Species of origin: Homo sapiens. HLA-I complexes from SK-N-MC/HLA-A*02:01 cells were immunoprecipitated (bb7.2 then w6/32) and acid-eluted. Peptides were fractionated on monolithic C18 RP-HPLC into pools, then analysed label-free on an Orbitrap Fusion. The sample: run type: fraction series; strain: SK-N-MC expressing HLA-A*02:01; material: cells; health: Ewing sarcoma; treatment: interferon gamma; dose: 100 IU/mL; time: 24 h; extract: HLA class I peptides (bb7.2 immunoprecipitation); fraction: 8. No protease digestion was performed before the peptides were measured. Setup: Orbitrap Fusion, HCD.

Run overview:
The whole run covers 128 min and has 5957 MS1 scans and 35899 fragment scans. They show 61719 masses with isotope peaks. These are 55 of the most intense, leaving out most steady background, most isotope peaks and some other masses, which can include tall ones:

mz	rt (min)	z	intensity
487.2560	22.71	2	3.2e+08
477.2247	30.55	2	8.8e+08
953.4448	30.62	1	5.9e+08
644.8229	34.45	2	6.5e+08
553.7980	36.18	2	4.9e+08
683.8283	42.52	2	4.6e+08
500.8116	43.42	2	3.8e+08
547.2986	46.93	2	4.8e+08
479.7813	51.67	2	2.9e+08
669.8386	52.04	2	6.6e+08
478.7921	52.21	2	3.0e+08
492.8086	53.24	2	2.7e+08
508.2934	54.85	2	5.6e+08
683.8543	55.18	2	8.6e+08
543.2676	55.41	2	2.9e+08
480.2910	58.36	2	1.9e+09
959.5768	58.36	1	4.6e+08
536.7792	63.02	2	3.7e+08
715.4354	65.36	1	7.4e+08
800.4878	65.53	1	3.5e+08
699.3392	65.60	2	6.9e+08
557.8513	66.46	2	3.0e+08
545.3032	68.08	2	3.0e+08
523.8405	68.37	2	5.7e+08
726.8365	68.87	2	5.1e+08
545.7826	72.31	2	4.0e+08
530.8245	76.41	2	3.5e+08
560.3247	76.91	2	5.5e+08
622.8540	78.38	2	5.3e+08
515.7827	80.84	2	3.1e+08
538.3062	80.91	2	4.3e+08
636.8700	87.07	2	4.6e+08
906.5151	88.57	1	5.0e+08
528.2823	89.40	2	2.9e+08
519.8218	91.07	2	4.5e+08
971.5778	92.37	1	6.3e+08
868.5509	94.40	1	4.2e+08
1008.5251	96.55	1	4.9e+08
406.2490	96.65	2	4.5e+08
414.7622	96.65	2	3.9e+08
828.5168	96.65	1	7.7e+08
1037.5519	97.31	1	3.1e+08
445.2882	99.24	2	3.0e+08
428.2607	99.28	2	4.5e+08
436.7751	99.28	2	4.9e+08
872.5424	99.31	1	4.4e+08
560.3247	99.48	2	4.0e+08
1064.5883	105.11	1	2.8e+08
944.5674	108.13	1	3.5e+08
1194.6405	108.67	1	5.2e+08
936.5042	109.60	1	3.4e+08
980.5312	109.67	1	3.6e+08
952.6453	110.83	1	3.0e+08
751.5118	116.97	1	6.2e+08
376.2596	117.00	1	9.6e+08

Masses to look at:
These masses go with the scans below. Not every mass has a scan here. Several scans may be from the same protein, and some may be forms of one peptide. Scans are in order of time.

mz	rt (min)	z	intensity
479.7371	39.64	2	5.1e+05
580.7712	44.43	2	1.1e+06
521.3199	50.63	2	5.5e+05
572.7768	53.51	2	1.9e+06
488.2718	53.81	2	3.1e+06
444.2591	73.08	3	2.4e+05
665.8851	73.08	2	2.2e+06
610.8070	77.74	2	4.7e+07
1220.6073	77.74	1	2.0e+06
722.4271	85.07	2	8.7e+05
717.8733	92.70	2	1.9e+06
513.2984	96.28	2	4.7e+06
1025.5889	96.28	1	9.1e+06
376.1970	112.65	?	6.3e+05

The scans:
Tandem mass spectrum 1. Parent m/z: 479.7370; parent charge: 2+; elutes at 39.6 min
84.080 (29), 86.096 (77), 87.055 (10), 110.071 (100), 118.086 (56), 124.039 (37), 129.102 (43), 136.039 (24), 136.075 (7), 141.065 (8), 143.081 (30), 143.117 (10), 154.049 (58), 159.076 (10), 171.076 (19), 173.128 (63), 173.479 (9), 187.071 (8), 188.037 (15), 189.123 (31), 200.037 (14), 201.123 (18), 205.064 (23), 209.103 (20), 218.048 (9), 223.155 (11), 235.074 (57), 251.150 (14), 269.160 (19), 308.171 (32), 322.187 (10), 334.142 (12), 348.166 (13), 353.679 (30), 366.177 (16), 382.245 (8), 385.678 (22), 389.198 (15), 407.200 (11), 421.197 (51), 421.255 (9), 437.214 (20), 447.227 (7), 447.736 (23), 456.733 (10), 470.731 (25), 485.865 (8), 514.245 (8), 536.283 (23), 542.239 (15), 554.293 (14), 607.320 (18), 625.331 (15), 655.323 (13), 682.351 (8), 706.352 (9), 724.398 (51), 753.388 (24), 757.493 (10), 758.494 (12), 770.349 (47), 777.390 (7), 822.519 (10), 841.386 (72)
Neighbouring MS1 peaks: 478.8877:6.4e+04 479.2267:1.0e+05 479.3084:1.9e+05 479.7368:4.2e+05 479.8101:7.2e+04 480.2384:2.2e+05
Fragment annotation: 110.071 is imm H, 86.096 is imm L/I, 841.386 is b8, 235.074 is b2, 118.086 is y1, 421.197 is b8++, 724.398 is y7, 770.349 is b7, 308.171 is int VAH, 189.123 is y2, 470.731 is parent-H2O++, 447.736 is parent-CH4SO++, 536.283 is y5-H2O, 385.678 is b7++, 209.103 is int AH, 437.214 is int AHLD, 171.076 is b2-CH4SO, 607.320 is y6-H2O, 366.177 is int HLD, 625.331 is y6, 542.239 is b5, 554.293 is y5, 251.150 is int HL, 655.323 is b6, 334.142 is b3, 223.155 is int HL-CO, 322.187 is int AHL, 159.076 is int DA-CO, 421.255 is int VAHL, 706.352 is b7-CH4SO, 187.071 is int DA, 514.245 is a5, 777.390 is b8-CH4SO
Possible sequences:
- SM[+15.9949]VAHLDAV, firm, 99%
From: Striatin-4 (STRN4, Q9NRL3) (or a close relative)

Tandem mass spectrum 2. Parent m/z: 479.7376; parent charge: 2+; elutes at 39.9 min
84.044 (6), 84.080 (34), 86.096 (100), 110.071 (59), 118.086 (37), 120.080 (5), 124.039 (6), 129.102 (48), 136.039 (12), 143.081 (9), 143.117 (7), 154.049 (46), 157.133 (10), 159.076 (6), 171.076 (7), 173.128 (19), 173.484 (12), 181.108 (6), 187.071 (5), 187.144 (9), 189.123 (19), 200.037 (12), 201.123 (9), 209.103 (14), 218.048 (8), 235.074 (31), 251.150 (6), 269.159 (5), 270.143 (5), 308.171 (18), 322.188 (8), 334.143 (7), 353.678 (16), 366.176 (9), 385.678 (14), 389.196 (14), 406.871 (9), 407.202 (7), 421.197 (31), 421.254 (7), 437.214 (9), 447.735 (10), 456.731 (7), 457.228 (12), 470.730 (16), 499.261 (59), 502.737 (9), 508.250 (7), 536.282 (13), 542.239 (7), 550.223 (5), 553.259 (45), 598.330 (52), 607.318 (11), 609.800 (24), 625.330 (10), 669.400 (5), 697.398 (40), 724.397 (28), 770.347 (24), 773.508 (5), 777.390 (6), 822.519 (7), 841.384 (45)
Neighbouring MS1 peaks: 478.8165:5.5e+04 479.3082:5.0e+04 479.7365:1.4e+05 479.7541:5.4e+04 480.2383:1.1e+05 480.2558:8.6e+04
The same precursor as scan 1 and at about the same time. Shared peaks include that scan's b7, b7++, b8, b8++, y1, y2, y6 and y7.
Fragment annotation: 86.096 is imm L/I, 110.071 is imm H, 841.384 is b8, 118.086 is y1, 235.074 is b2, 421.197 is b8++, 724.397 is y7, 770.347 is b7, 189.123 is y2, 308.171 is int VAH, 470.730 is parent-H2O++, 385.678 is b7++, 536.282 is y5-H2O, 607.318 is y6-H2O, 447.735 is parent-CH4SO++, 625.330 is y6, 437.214 is int AHLD, 366.176 is int HLD, 322.188 is int AHL, 334.143 is b3, 542.239 is b5, 171.076 is b2-CH4SO, 421.254 is int VAHL, 777.390 is b8-CH4SO, 270.143 is b3-CH4SO
Possible sequences:
- SM[+15.9949]VAHLDAV, firm, 99%
From: Striatin-4 (STRN4, Q9NRL3) (or a close relative)

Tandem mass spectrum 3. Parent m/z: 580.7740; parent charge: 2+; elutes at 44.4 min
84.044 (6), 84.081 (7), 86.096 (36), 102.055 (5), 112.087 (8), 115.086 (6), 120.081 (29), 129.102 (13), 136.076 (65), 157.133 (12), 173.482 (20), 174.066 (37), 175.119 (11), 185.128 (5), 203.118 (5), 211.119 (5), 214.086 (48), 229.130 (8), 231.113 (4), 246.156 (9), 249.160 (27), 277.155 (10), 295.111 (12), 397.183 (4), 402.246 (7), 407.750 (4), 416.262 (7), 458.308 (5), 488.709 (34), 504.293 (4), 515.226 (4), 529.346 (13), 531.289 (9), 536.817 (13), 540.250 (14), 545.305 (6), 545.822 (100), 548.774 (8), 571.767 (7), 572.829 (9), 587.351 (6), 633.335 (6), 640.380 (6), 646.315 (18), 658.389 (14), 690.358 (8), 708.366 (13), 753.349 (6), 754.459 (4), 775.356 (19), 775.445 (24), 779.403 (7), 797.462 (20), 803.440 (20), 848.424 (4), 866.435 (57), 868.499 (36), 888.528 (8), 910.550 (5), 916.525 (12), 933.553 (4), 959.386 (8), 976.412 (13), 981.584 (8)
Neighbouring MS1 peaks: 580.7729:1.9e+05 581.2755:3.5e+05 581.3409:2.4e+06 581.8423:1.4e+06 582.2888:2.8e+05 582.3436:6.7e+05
Fragment annotation: 136.076 is imm Y, 866.435 is y7, 86.096 is imm L/I, 120.081 is imm F, 708.366 is y5, 295.111 is b2, 690.358 is y5-H2O, 548.774 is parent-CH4SO++, 112.087 is imm R-NH3, 571.767 is parent-H2O++, 779.403 is y6, 416.262 is y3, 84.044 is imm E-H2O, 545.305 is y4, 102.055 is imm E, 231.113 is b2-CH4SO, 848.424 is y7-H2O, 515.226 is b8++
Possible sequences:
- FM[+15.9949]SAYEQRI, firm, 99%
From: Splicing factor 3A subunit 2 (SF3A2, Q15428)

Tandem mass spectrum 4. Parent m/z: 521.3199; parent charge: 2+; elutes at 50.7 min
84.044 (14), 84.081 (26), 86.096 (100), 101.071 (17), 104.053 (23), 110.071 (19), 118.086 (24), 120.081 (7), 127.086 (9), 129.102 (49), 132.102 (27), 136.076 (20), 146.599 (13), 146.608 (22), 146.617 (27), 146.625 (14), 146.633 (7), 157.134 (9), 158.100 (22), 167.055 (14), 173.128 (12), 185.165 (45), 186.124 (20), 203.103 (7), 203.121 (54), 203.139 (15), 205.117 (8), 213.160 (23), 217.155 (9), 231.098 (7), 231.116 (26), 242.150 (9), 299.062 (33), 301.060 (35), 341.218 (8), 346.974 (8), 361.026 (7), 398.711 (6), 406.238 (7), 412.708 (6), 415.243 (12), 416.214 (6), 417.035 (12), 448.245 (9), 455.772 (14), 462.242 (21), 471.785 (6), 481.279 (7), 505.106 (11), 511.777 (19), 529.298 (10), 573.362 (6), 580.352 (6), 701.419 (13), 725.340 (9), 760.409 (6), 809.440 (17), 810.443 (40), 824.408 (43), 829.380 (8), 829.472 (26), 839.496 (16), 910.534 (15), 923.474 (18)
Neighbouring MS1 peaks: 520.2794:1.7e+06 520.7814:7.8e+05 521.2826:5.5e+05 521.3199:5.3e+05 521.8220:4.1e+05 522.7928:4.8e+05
Fragment annotation: 86.096 is imm L/I, 185.165 is a2, 132.102 is y1, 829.472 is y7, 84.081 is imm K-NH3, 213.160 is b2, 101.071 is imm Q, 839.496 is b7, 203.139 is y2, 910.534 is b8, 455.772 is b8++, 84.044 is imm E-H2O, 701.419 is y6, 415.243 is y7++, 341.218 is b3, 406.238 is y7-H2O++, 573.362 is y5, 471.785 is y8++
Possible sequences:
- VLQQKLEAI, firm, 99%
From: Ubiquitin carboxyl-terminal hydrolase 14 (USP14, P54578)

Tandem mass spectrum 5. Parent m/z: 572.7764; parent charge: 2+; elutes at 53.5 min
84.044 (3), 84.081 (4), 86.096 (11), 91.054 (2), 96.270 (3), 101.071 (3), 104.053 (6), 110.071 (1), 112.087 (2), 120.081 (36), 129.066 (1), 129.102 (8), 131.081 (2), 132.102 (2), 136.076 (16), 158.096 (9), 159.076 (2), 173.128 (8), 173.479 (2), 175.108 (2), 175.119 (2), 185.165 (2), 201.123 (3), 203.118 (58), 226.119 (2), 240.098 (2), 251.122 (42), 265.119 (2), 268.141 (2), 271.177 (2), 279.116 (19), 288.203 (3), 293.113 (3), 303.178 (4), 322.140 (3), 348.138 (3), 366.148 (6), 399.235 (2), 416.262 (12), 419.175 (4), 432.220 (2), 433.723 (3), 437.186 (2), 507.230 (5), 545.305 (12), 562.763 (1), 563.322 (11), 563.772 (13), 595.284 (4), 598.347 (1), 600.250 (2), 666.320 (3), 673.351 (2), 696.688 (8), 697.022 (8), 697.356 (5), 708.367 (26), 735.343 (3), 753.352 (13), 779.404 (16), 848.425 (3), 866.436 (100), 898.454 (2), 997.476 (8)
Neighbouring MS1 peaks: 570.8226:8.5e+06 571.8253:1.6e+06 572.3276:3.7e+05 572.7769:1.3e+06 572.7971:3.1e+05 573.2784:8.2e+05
Against scan 3, the neutral mass is about 16.00 Da lighter. The peaks in common include that scan's y3, y4, y5, y6 and y7. Shifted by that mass, divided by the ion's charge: that scan's b2 to 279.116, b8++ to 507.230.
Fragment annotation: 866.436 is y7, 251.122 is a2, 120.081 is imm F, 708.367 is y5, 279.116 is b2, 779.404 is y6, 136.076 is imm Y, 563.772 is parent-H2O++, 416.262 is y3, 545.305 is y4, 86.096 is imm L/I, 997.476 is y8, 366.148 is b3, 104.053 is imm M, 507.230 is b8++, 419.175 is b4-H2O, 848.425 is y7-H2O, 348.138 is b3-H2O, 433.723 is y7++, 101.071 is imm Q, 288.203 is y2, 84.044 is imm E-H2O, 293.113 is int YE, 322.140 is int SAY, 131.081 is int SA-CO, 132.102 is y1, 265.119 is int YE-CO, 437.186 is b4, 271.177 is y2-NH3, 399.235 is y3-NH3, 112.087 is imm R-NH3, 600.250 is b5, 159.076 is int SA
Possible sequences:
- FMSAYEQRI, firm, 99%
From: Splicing factor 3A subunit 2 (SF3A2, Q15428)

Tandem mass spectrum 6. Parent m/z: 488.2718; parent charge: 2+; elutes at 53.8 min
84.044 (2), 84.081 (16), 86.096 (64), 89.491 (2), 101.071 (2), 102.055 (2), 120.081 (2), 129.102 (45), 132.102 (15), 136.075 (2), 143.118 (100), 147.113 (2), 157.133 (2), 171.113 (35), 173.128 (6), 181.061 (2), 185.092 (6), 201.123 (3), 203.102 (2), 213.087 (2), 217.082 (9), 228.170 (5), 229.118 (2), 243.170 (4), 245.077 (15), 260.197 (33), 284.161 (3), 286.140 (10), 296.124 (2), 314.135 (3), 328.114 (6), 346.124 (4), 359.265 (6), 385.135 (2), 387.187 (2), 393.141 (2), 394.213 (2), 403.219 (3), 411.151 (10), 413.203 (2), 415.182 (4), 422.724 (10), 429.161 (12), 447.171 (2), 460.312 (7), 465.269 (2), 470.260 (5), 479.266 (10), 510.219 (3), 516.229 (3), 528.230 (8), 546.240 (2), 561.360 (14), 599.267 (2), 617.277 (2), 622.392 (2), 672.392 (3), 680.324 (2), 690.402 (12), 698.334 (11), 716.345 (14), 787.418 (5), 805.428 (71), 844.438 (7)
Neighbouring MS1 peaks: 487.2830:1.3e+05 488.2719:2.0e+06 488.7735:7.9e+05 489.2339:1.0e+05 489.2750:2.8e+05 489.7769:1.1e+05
Fragment annotation: 143.118 is a2, 805.428 is y7, 86.096 is imm L/I, 171.113 is b2, 260.197 is y2, 84.081 is imm K-NH3, 132.102 is y1, 716.345 is b7, 690.402 is y6, 698.334 is b7-H2O, 479.266 is parent-H2O++, 286.140 is b3, 422.724 is b8++, 844.438 is b8, 185.092 is int TT-H2O, 787.418 is y7-H2O, 243.170 is y2-NH3, 403.219 is y7++, 201.123 is int LD-CO, 672.392 is y6-H2O, 229.118 is int LD, 394.213 is y7-H2O++, 203.102 is int TT
Possible sequences:
- GLDDITTKL, fair, 65%
From: G protein-activated inward rectifier potassium channel 1 (KCNJ3, P48549), if the peptide is right

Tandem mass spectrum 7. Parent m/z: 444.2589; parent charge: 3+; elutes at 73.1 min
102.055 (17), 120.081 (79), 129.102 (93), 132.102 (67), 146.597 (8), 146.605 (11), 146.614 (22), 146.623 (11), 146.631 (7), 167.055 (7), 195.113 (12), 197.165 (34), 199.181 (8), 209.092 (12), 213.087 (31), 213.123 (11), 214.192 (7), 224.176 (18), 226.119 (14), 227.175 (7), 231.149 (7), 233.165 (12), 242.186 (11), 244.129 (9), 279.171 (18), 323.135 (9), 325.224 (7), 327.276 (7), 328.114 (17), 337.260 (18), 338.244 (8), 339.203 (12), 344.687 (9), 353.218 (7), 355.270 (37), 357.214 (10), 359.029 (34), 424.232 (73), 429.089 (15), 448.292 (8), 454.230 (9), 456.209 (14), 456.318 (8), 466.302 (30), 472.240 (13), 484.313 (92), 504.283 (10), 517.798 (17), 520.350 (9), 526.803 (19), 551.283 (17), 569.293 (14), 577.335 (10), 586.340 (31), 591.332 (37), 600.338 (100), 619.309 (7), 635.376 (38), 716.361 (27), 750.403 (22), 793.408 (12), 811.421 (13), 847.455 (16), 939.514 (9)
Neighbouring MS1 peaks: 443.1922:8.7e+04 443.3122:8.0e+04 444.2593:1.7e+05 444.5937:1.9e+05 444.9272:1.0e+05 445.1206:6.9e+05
Fragment annotation: 600.338 is b10++, 484.313 is b4, 120.081 is imm F, 424.232 is y7++, 132.102 is y1, 635.376 is y5, 591.332 is b10-H2O++, 355.270 is b3, 213.087 is int PD, 466.302 is b4-H2O, 716.361 is int PDDKLF, 750.403 is y6, 526.803 is b9++, 337.260 is b3-H2O, 224.176 is b2-H2O, 279.171 is y2, 328.114 is int PDD, 517.798 is b9-H2O++, 102.055 is imm E, 847.455 is y7, 569.293 is int PDDKL, 456.209 is int PDDK, 811.421 is b7, 472.240 is int DDKL, 793.408 is b7-H2O, 242.186 is b2, 504.283 is int DKLF, 357.214 is int DKL, 939.514 is b8, 244.129 is int DK, 520.350 is y4, 456.318 is a4, 199.181 is int LL-CO, 338.244 is b3-NH3, 214.192 is a2, 227.175 is int LL, 327.276 is a3
Possible sequences:
- KLLEPDDKLFI, firm, 99%
From: Phospholipid-transporting ATPase VD (ATP10D, Q9P241)

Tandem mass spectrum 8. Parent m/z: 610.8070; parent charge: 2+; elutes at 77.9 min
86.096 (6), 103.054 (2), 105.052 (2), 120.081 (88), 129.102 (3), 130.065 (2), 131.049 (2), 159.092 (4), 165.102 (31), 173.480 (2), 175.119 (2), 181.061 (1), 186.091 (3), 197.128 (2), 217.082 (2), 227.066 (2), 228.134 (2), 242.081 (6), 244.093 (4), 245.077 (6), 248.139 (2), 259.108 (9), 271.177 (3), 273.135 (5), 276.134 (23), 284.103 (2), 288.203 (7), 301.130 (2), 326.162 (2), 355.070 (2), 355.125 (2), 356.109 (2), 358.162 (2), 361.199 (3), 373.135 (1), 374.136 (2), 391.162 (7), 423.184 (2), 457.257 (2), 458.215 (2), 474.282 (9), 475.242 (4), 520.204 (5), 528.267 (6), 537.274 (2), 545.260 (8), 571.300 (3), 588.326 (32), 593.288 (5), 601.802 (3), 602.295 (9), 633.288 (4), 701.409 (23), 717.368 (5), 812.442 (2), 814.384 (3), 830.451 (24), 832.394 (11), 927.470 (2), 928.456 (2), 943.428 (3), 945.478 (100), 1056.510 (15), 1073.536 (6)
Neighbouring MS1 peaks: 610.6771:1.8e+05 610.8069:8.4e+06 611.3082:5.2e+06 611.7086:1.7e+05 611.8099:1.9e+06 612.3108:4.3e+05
Fragment annotation: 945.478 is y7, 120.081 is imm F, 588.326 is y4, 830.451 is y6, 276.134 is b2, 701.409 is y5, 1056.510 is y8-NH3, 602.295 is parent-NH3++, 474.282 is y3, 259.108 is b2-NH3, 545.260 is b8++, 288.203 is y2, 391.162 is b3, 528.267 is y8-H2O++, 245.077 is int DE, 86.096 is imm L/I, 1073.536 is y8, 520.204 is b4, 273.135 is int NW-CO, 159.092 is imm W, 633.288 is b5, 244.093 is int QD, 571.300 is y4-NH3, 601.802 is parent-H2O++, 271.177 is y2-NH3, 228.134 is int IN, 227.066 is int DE-H2O, 374.136 is b3-NH3, 812.442 is y6-H2O, 301.130 is int NW, 537.274 is y8++, 928.456 is y7-NH3, 927.470 is y7-H2O, 457.257 is y3-NH3, 217.082 is int DE-CO, 248.139 is a2, 358.162 is int DEI, 355.125 is int QDE-H2O, 373.135 is int QDE
Possible sequences:
- FQDEINWRL, firm, 99%
From: Ubiquitin carboxyl-terminal hydrolase 11 (USP11, P51784)

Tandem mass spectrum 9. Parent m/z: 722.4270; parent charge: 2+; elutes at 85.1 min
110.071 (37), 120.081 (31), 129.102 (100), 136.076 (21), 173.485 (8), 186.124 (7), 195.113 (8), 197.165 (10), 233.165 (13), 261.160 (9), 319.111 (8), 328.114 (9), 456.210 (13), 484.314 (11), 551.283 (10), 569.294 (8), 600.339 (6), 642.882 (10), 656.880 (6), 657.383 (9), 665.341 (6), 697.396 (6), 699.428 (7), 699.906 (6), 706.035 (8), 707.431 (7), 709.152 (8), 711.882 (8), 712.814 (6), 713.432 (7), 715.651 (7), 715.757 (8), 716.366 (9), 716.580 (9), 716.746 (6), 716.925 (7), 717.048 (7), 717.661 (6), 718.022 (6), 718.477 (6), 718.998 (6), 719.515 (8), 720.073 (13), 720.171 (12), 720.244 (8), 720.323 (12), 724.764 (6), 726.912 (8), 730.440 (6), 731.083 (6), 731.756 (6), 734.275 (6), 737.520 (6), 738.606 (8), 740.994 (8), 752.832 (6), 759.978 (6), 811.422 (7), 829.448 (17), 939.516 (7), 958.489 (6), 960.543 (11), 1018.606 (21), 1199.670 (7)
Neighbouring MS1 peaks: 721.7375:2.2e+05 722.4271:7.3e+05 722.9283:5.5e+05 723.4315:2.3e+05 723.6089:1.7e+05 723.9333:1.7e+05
Against scan 7, this peptide measures about 113.08 Da heavier. Shared peaks include scan 7's b4, b7, b8 and b10++. Moved by the same mass: that scan's y7 to 960.543 (y8 here).
Fragment annotation: 120.081 is imm F, 960.543 is y8, 484.314 is b4, 657.383 is b11++ M+1, 811.422 is b7, 1199.670 is b10, 939.516 is b8, 656.880 is b11++, 600.339 is b10++
Possible sequences:
- KLLEPDDKLFIL, good, 90%
From: Phospholipid-transporting ATPase VD (ATP10D, Q9P241)

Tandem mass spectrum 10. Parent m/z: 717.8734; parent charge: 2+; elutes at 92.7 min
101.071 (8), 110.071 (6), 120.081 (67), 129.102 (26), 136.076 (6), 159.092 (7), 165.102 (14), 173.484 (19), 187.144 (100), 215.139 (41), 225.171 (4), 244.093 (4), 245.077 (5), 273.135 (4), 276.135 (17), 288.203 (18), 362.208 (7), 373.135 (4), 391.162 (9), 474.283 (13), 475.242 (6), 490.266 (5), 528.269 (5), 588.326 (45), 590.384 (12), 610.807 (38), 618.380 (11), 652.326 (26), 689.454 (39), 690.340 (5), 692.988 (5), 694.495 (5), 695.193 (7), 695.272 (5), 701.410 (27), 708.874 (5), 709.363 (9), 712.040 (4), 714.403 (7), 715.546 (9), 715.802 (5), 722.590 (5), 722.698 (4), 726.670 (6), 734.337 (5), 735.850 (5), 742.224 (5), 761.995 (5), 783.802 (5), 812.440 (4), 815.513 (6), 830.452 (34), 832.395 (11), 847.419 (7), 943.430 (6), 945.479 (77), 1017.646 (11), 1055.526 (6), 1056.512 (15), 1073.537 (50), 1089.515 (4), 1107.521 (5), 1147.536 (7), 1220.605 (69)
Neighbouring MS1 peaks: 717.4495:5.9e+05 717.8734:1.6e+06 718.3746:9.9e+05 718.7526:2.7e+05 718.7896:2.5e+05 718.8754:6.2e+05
Compared with scan 8, this peptide measures about 214.13 Da heavier. Recurring here: scan 8's y2, y3, y4, y5, y6, y7 and y8. Moved by the same mass, divided by the ion's charge: scan 8's b2 to 490.266 (b4 here), b4 to 734.337 (b6 here), b5 to 847.419 (b7 here), b8++ to 652.326 (b10++ here).
Fragment annotation: 187.144 is a2, 945.479 is y7, 1220.605 is y9, 120.081 is imm F, 1073.537 is y8, 588.326 is y4, 215.139 is b2, 610.807 is y9++, 830.452 is y6, 701.410 is y5, 652.326 is b10++, 288.203 is y2, 276.135 is int FQ, 1056.512 is y8-NH3, 474.283 is y3, 391.162 is int FQD, 709.363 is parent-NH3++, 101.071 is imm Q, 362.208 is b3, 159.092 is imm W, 1147.536 is b9, 847.419 is b7, 1055.526 is y8-H2O, 490.266 is b4, 734.337 is b6, 708.874 is parent-H2O++, 528.269 is y8-H2O++, 245.077 is int DE, 373.135 is int QDE, 812.440 is y6-H2O, 244.093 is int QD
Possible sequences:
- TLFQDEINWRL, firm, 99%
From: Ubiquitin carboxyl-terminal hydrolase 11 (USP11, P51784)

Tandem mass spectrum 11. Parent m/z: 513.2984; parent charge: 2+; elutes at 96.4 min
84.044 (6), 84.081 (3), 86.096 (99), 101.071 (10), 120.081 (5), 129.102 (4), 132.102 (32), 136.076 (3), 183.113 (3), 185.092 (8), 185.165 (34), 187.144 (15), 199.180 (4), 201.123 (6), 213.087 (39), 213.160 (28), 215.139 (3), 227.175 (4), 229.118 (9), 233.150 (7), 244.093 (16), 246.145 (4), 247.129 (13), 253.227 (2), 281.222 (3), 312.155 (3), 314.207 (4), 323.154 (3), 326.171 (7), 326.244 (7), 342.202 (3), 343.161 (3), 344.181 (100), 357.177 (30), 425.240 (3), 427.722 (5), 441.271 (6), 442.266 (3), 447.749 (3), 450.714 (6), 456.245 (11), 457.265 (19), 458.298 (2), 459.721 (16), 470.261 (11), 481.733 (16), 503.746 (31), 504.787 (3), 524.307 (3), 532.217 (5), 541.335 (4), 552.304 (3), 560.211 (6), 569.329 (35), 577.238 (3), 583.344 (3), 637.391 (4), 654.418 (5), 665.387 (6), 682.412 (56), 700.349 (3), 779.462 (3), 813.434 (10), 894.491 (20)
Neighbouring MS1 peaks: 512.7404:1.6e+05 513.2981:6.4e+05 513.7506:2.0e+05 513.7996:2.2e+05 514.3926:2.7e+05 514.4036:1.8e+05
Fragment annotation: 344.181 is y3, 86.096 is imm L/I, 682.412 is b6, 213.087 is int PD, 569.329 is b5, 185.165 is a2, 132.102 is y1, 357.177 is int IDQ, 213.160 is b2, 894.491 is b8, 457.265 is y4, 244.093 is int DQ, 247.129 is y2, 470.261 is int IIDQ, 101.071 is imm Q, 813.434 is y7, 229.118 is y2-H2O, 185.092 is int PD-CO, 326.171 is y3-H2O, 326.244 is b3, 84.044 is imm Q-NH3, 665.387 is b6-NH3, 441.271 is b4, 654.418 is a6, 199.180 is int II-CO, 541.335 is a5, 227.175 is int II, 504.787 is parent-NH3++, 342.202 is int IID, 700.349 is y6, 552.304 is b5-NH3, 779.462 is b7
Possible sequences:
- VIIDQLPDL, firm, 99%
From: Low-density lipoprotein receptor-related protein 5-like protein (LRP5L, A4QPB2) (or a close relative)

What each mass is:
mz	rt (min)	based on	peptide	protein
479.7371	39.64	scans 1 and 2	SM[+15.9949]VAHLDAV	STRN4 (or a close relative)
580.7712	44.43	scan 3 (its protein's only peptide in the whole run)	FM[+15.9949]SAYEQRI	SF3A2 (rests on one peptide)
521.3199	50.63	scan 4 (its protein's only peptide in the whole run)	VLQQKLEAI	USP14 (rests on one peptide)
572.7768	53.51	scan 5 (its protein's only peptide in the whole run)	FMSAYEQRI	SF3A2 (rests on one peptide)
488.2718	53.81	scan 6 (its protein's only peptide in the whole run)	GLDDITTKL (uncertain)	KCNJ3, if the peptide is right (rests on one peptide)
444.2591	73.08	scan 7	KLLEPDDKLFI	ATP10D
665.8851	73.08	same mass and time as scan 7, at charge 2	KLLEPDDKLFI	ATP10D
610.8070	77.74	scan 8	FQDEINWRL	USP11
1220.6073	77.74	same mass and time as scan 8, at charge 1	FQDEINWRL	USP11
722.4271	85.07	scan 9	KLLEPDDKLFIL	ATP10D
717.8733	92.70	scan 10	TLFQDEINWRL	USP11
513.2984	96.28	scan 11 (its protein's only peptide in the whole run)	VIIDQLPDL	LRP5L (or a close relative) (rests on one peptide)
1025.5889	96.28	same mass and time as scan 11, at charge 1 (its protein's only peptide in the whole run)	VIIDQLPDL	LRP5L (or a close relative) (rests on one peptide)
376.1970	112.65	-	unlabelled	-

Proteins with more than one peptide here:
- Scans 7 and 9: 2 peptides of Phospholipid-transporting ATPase VD (ATP10D, Q9P241). These scans cover residues 935-946 of its 1426 residues.
- Scans 8 and 10: 2 peptides of Ubiquitin carboxyl-terminal hydrolase 11 (USP11, P51784). These scans cover residues 135-145 of its 963 residues.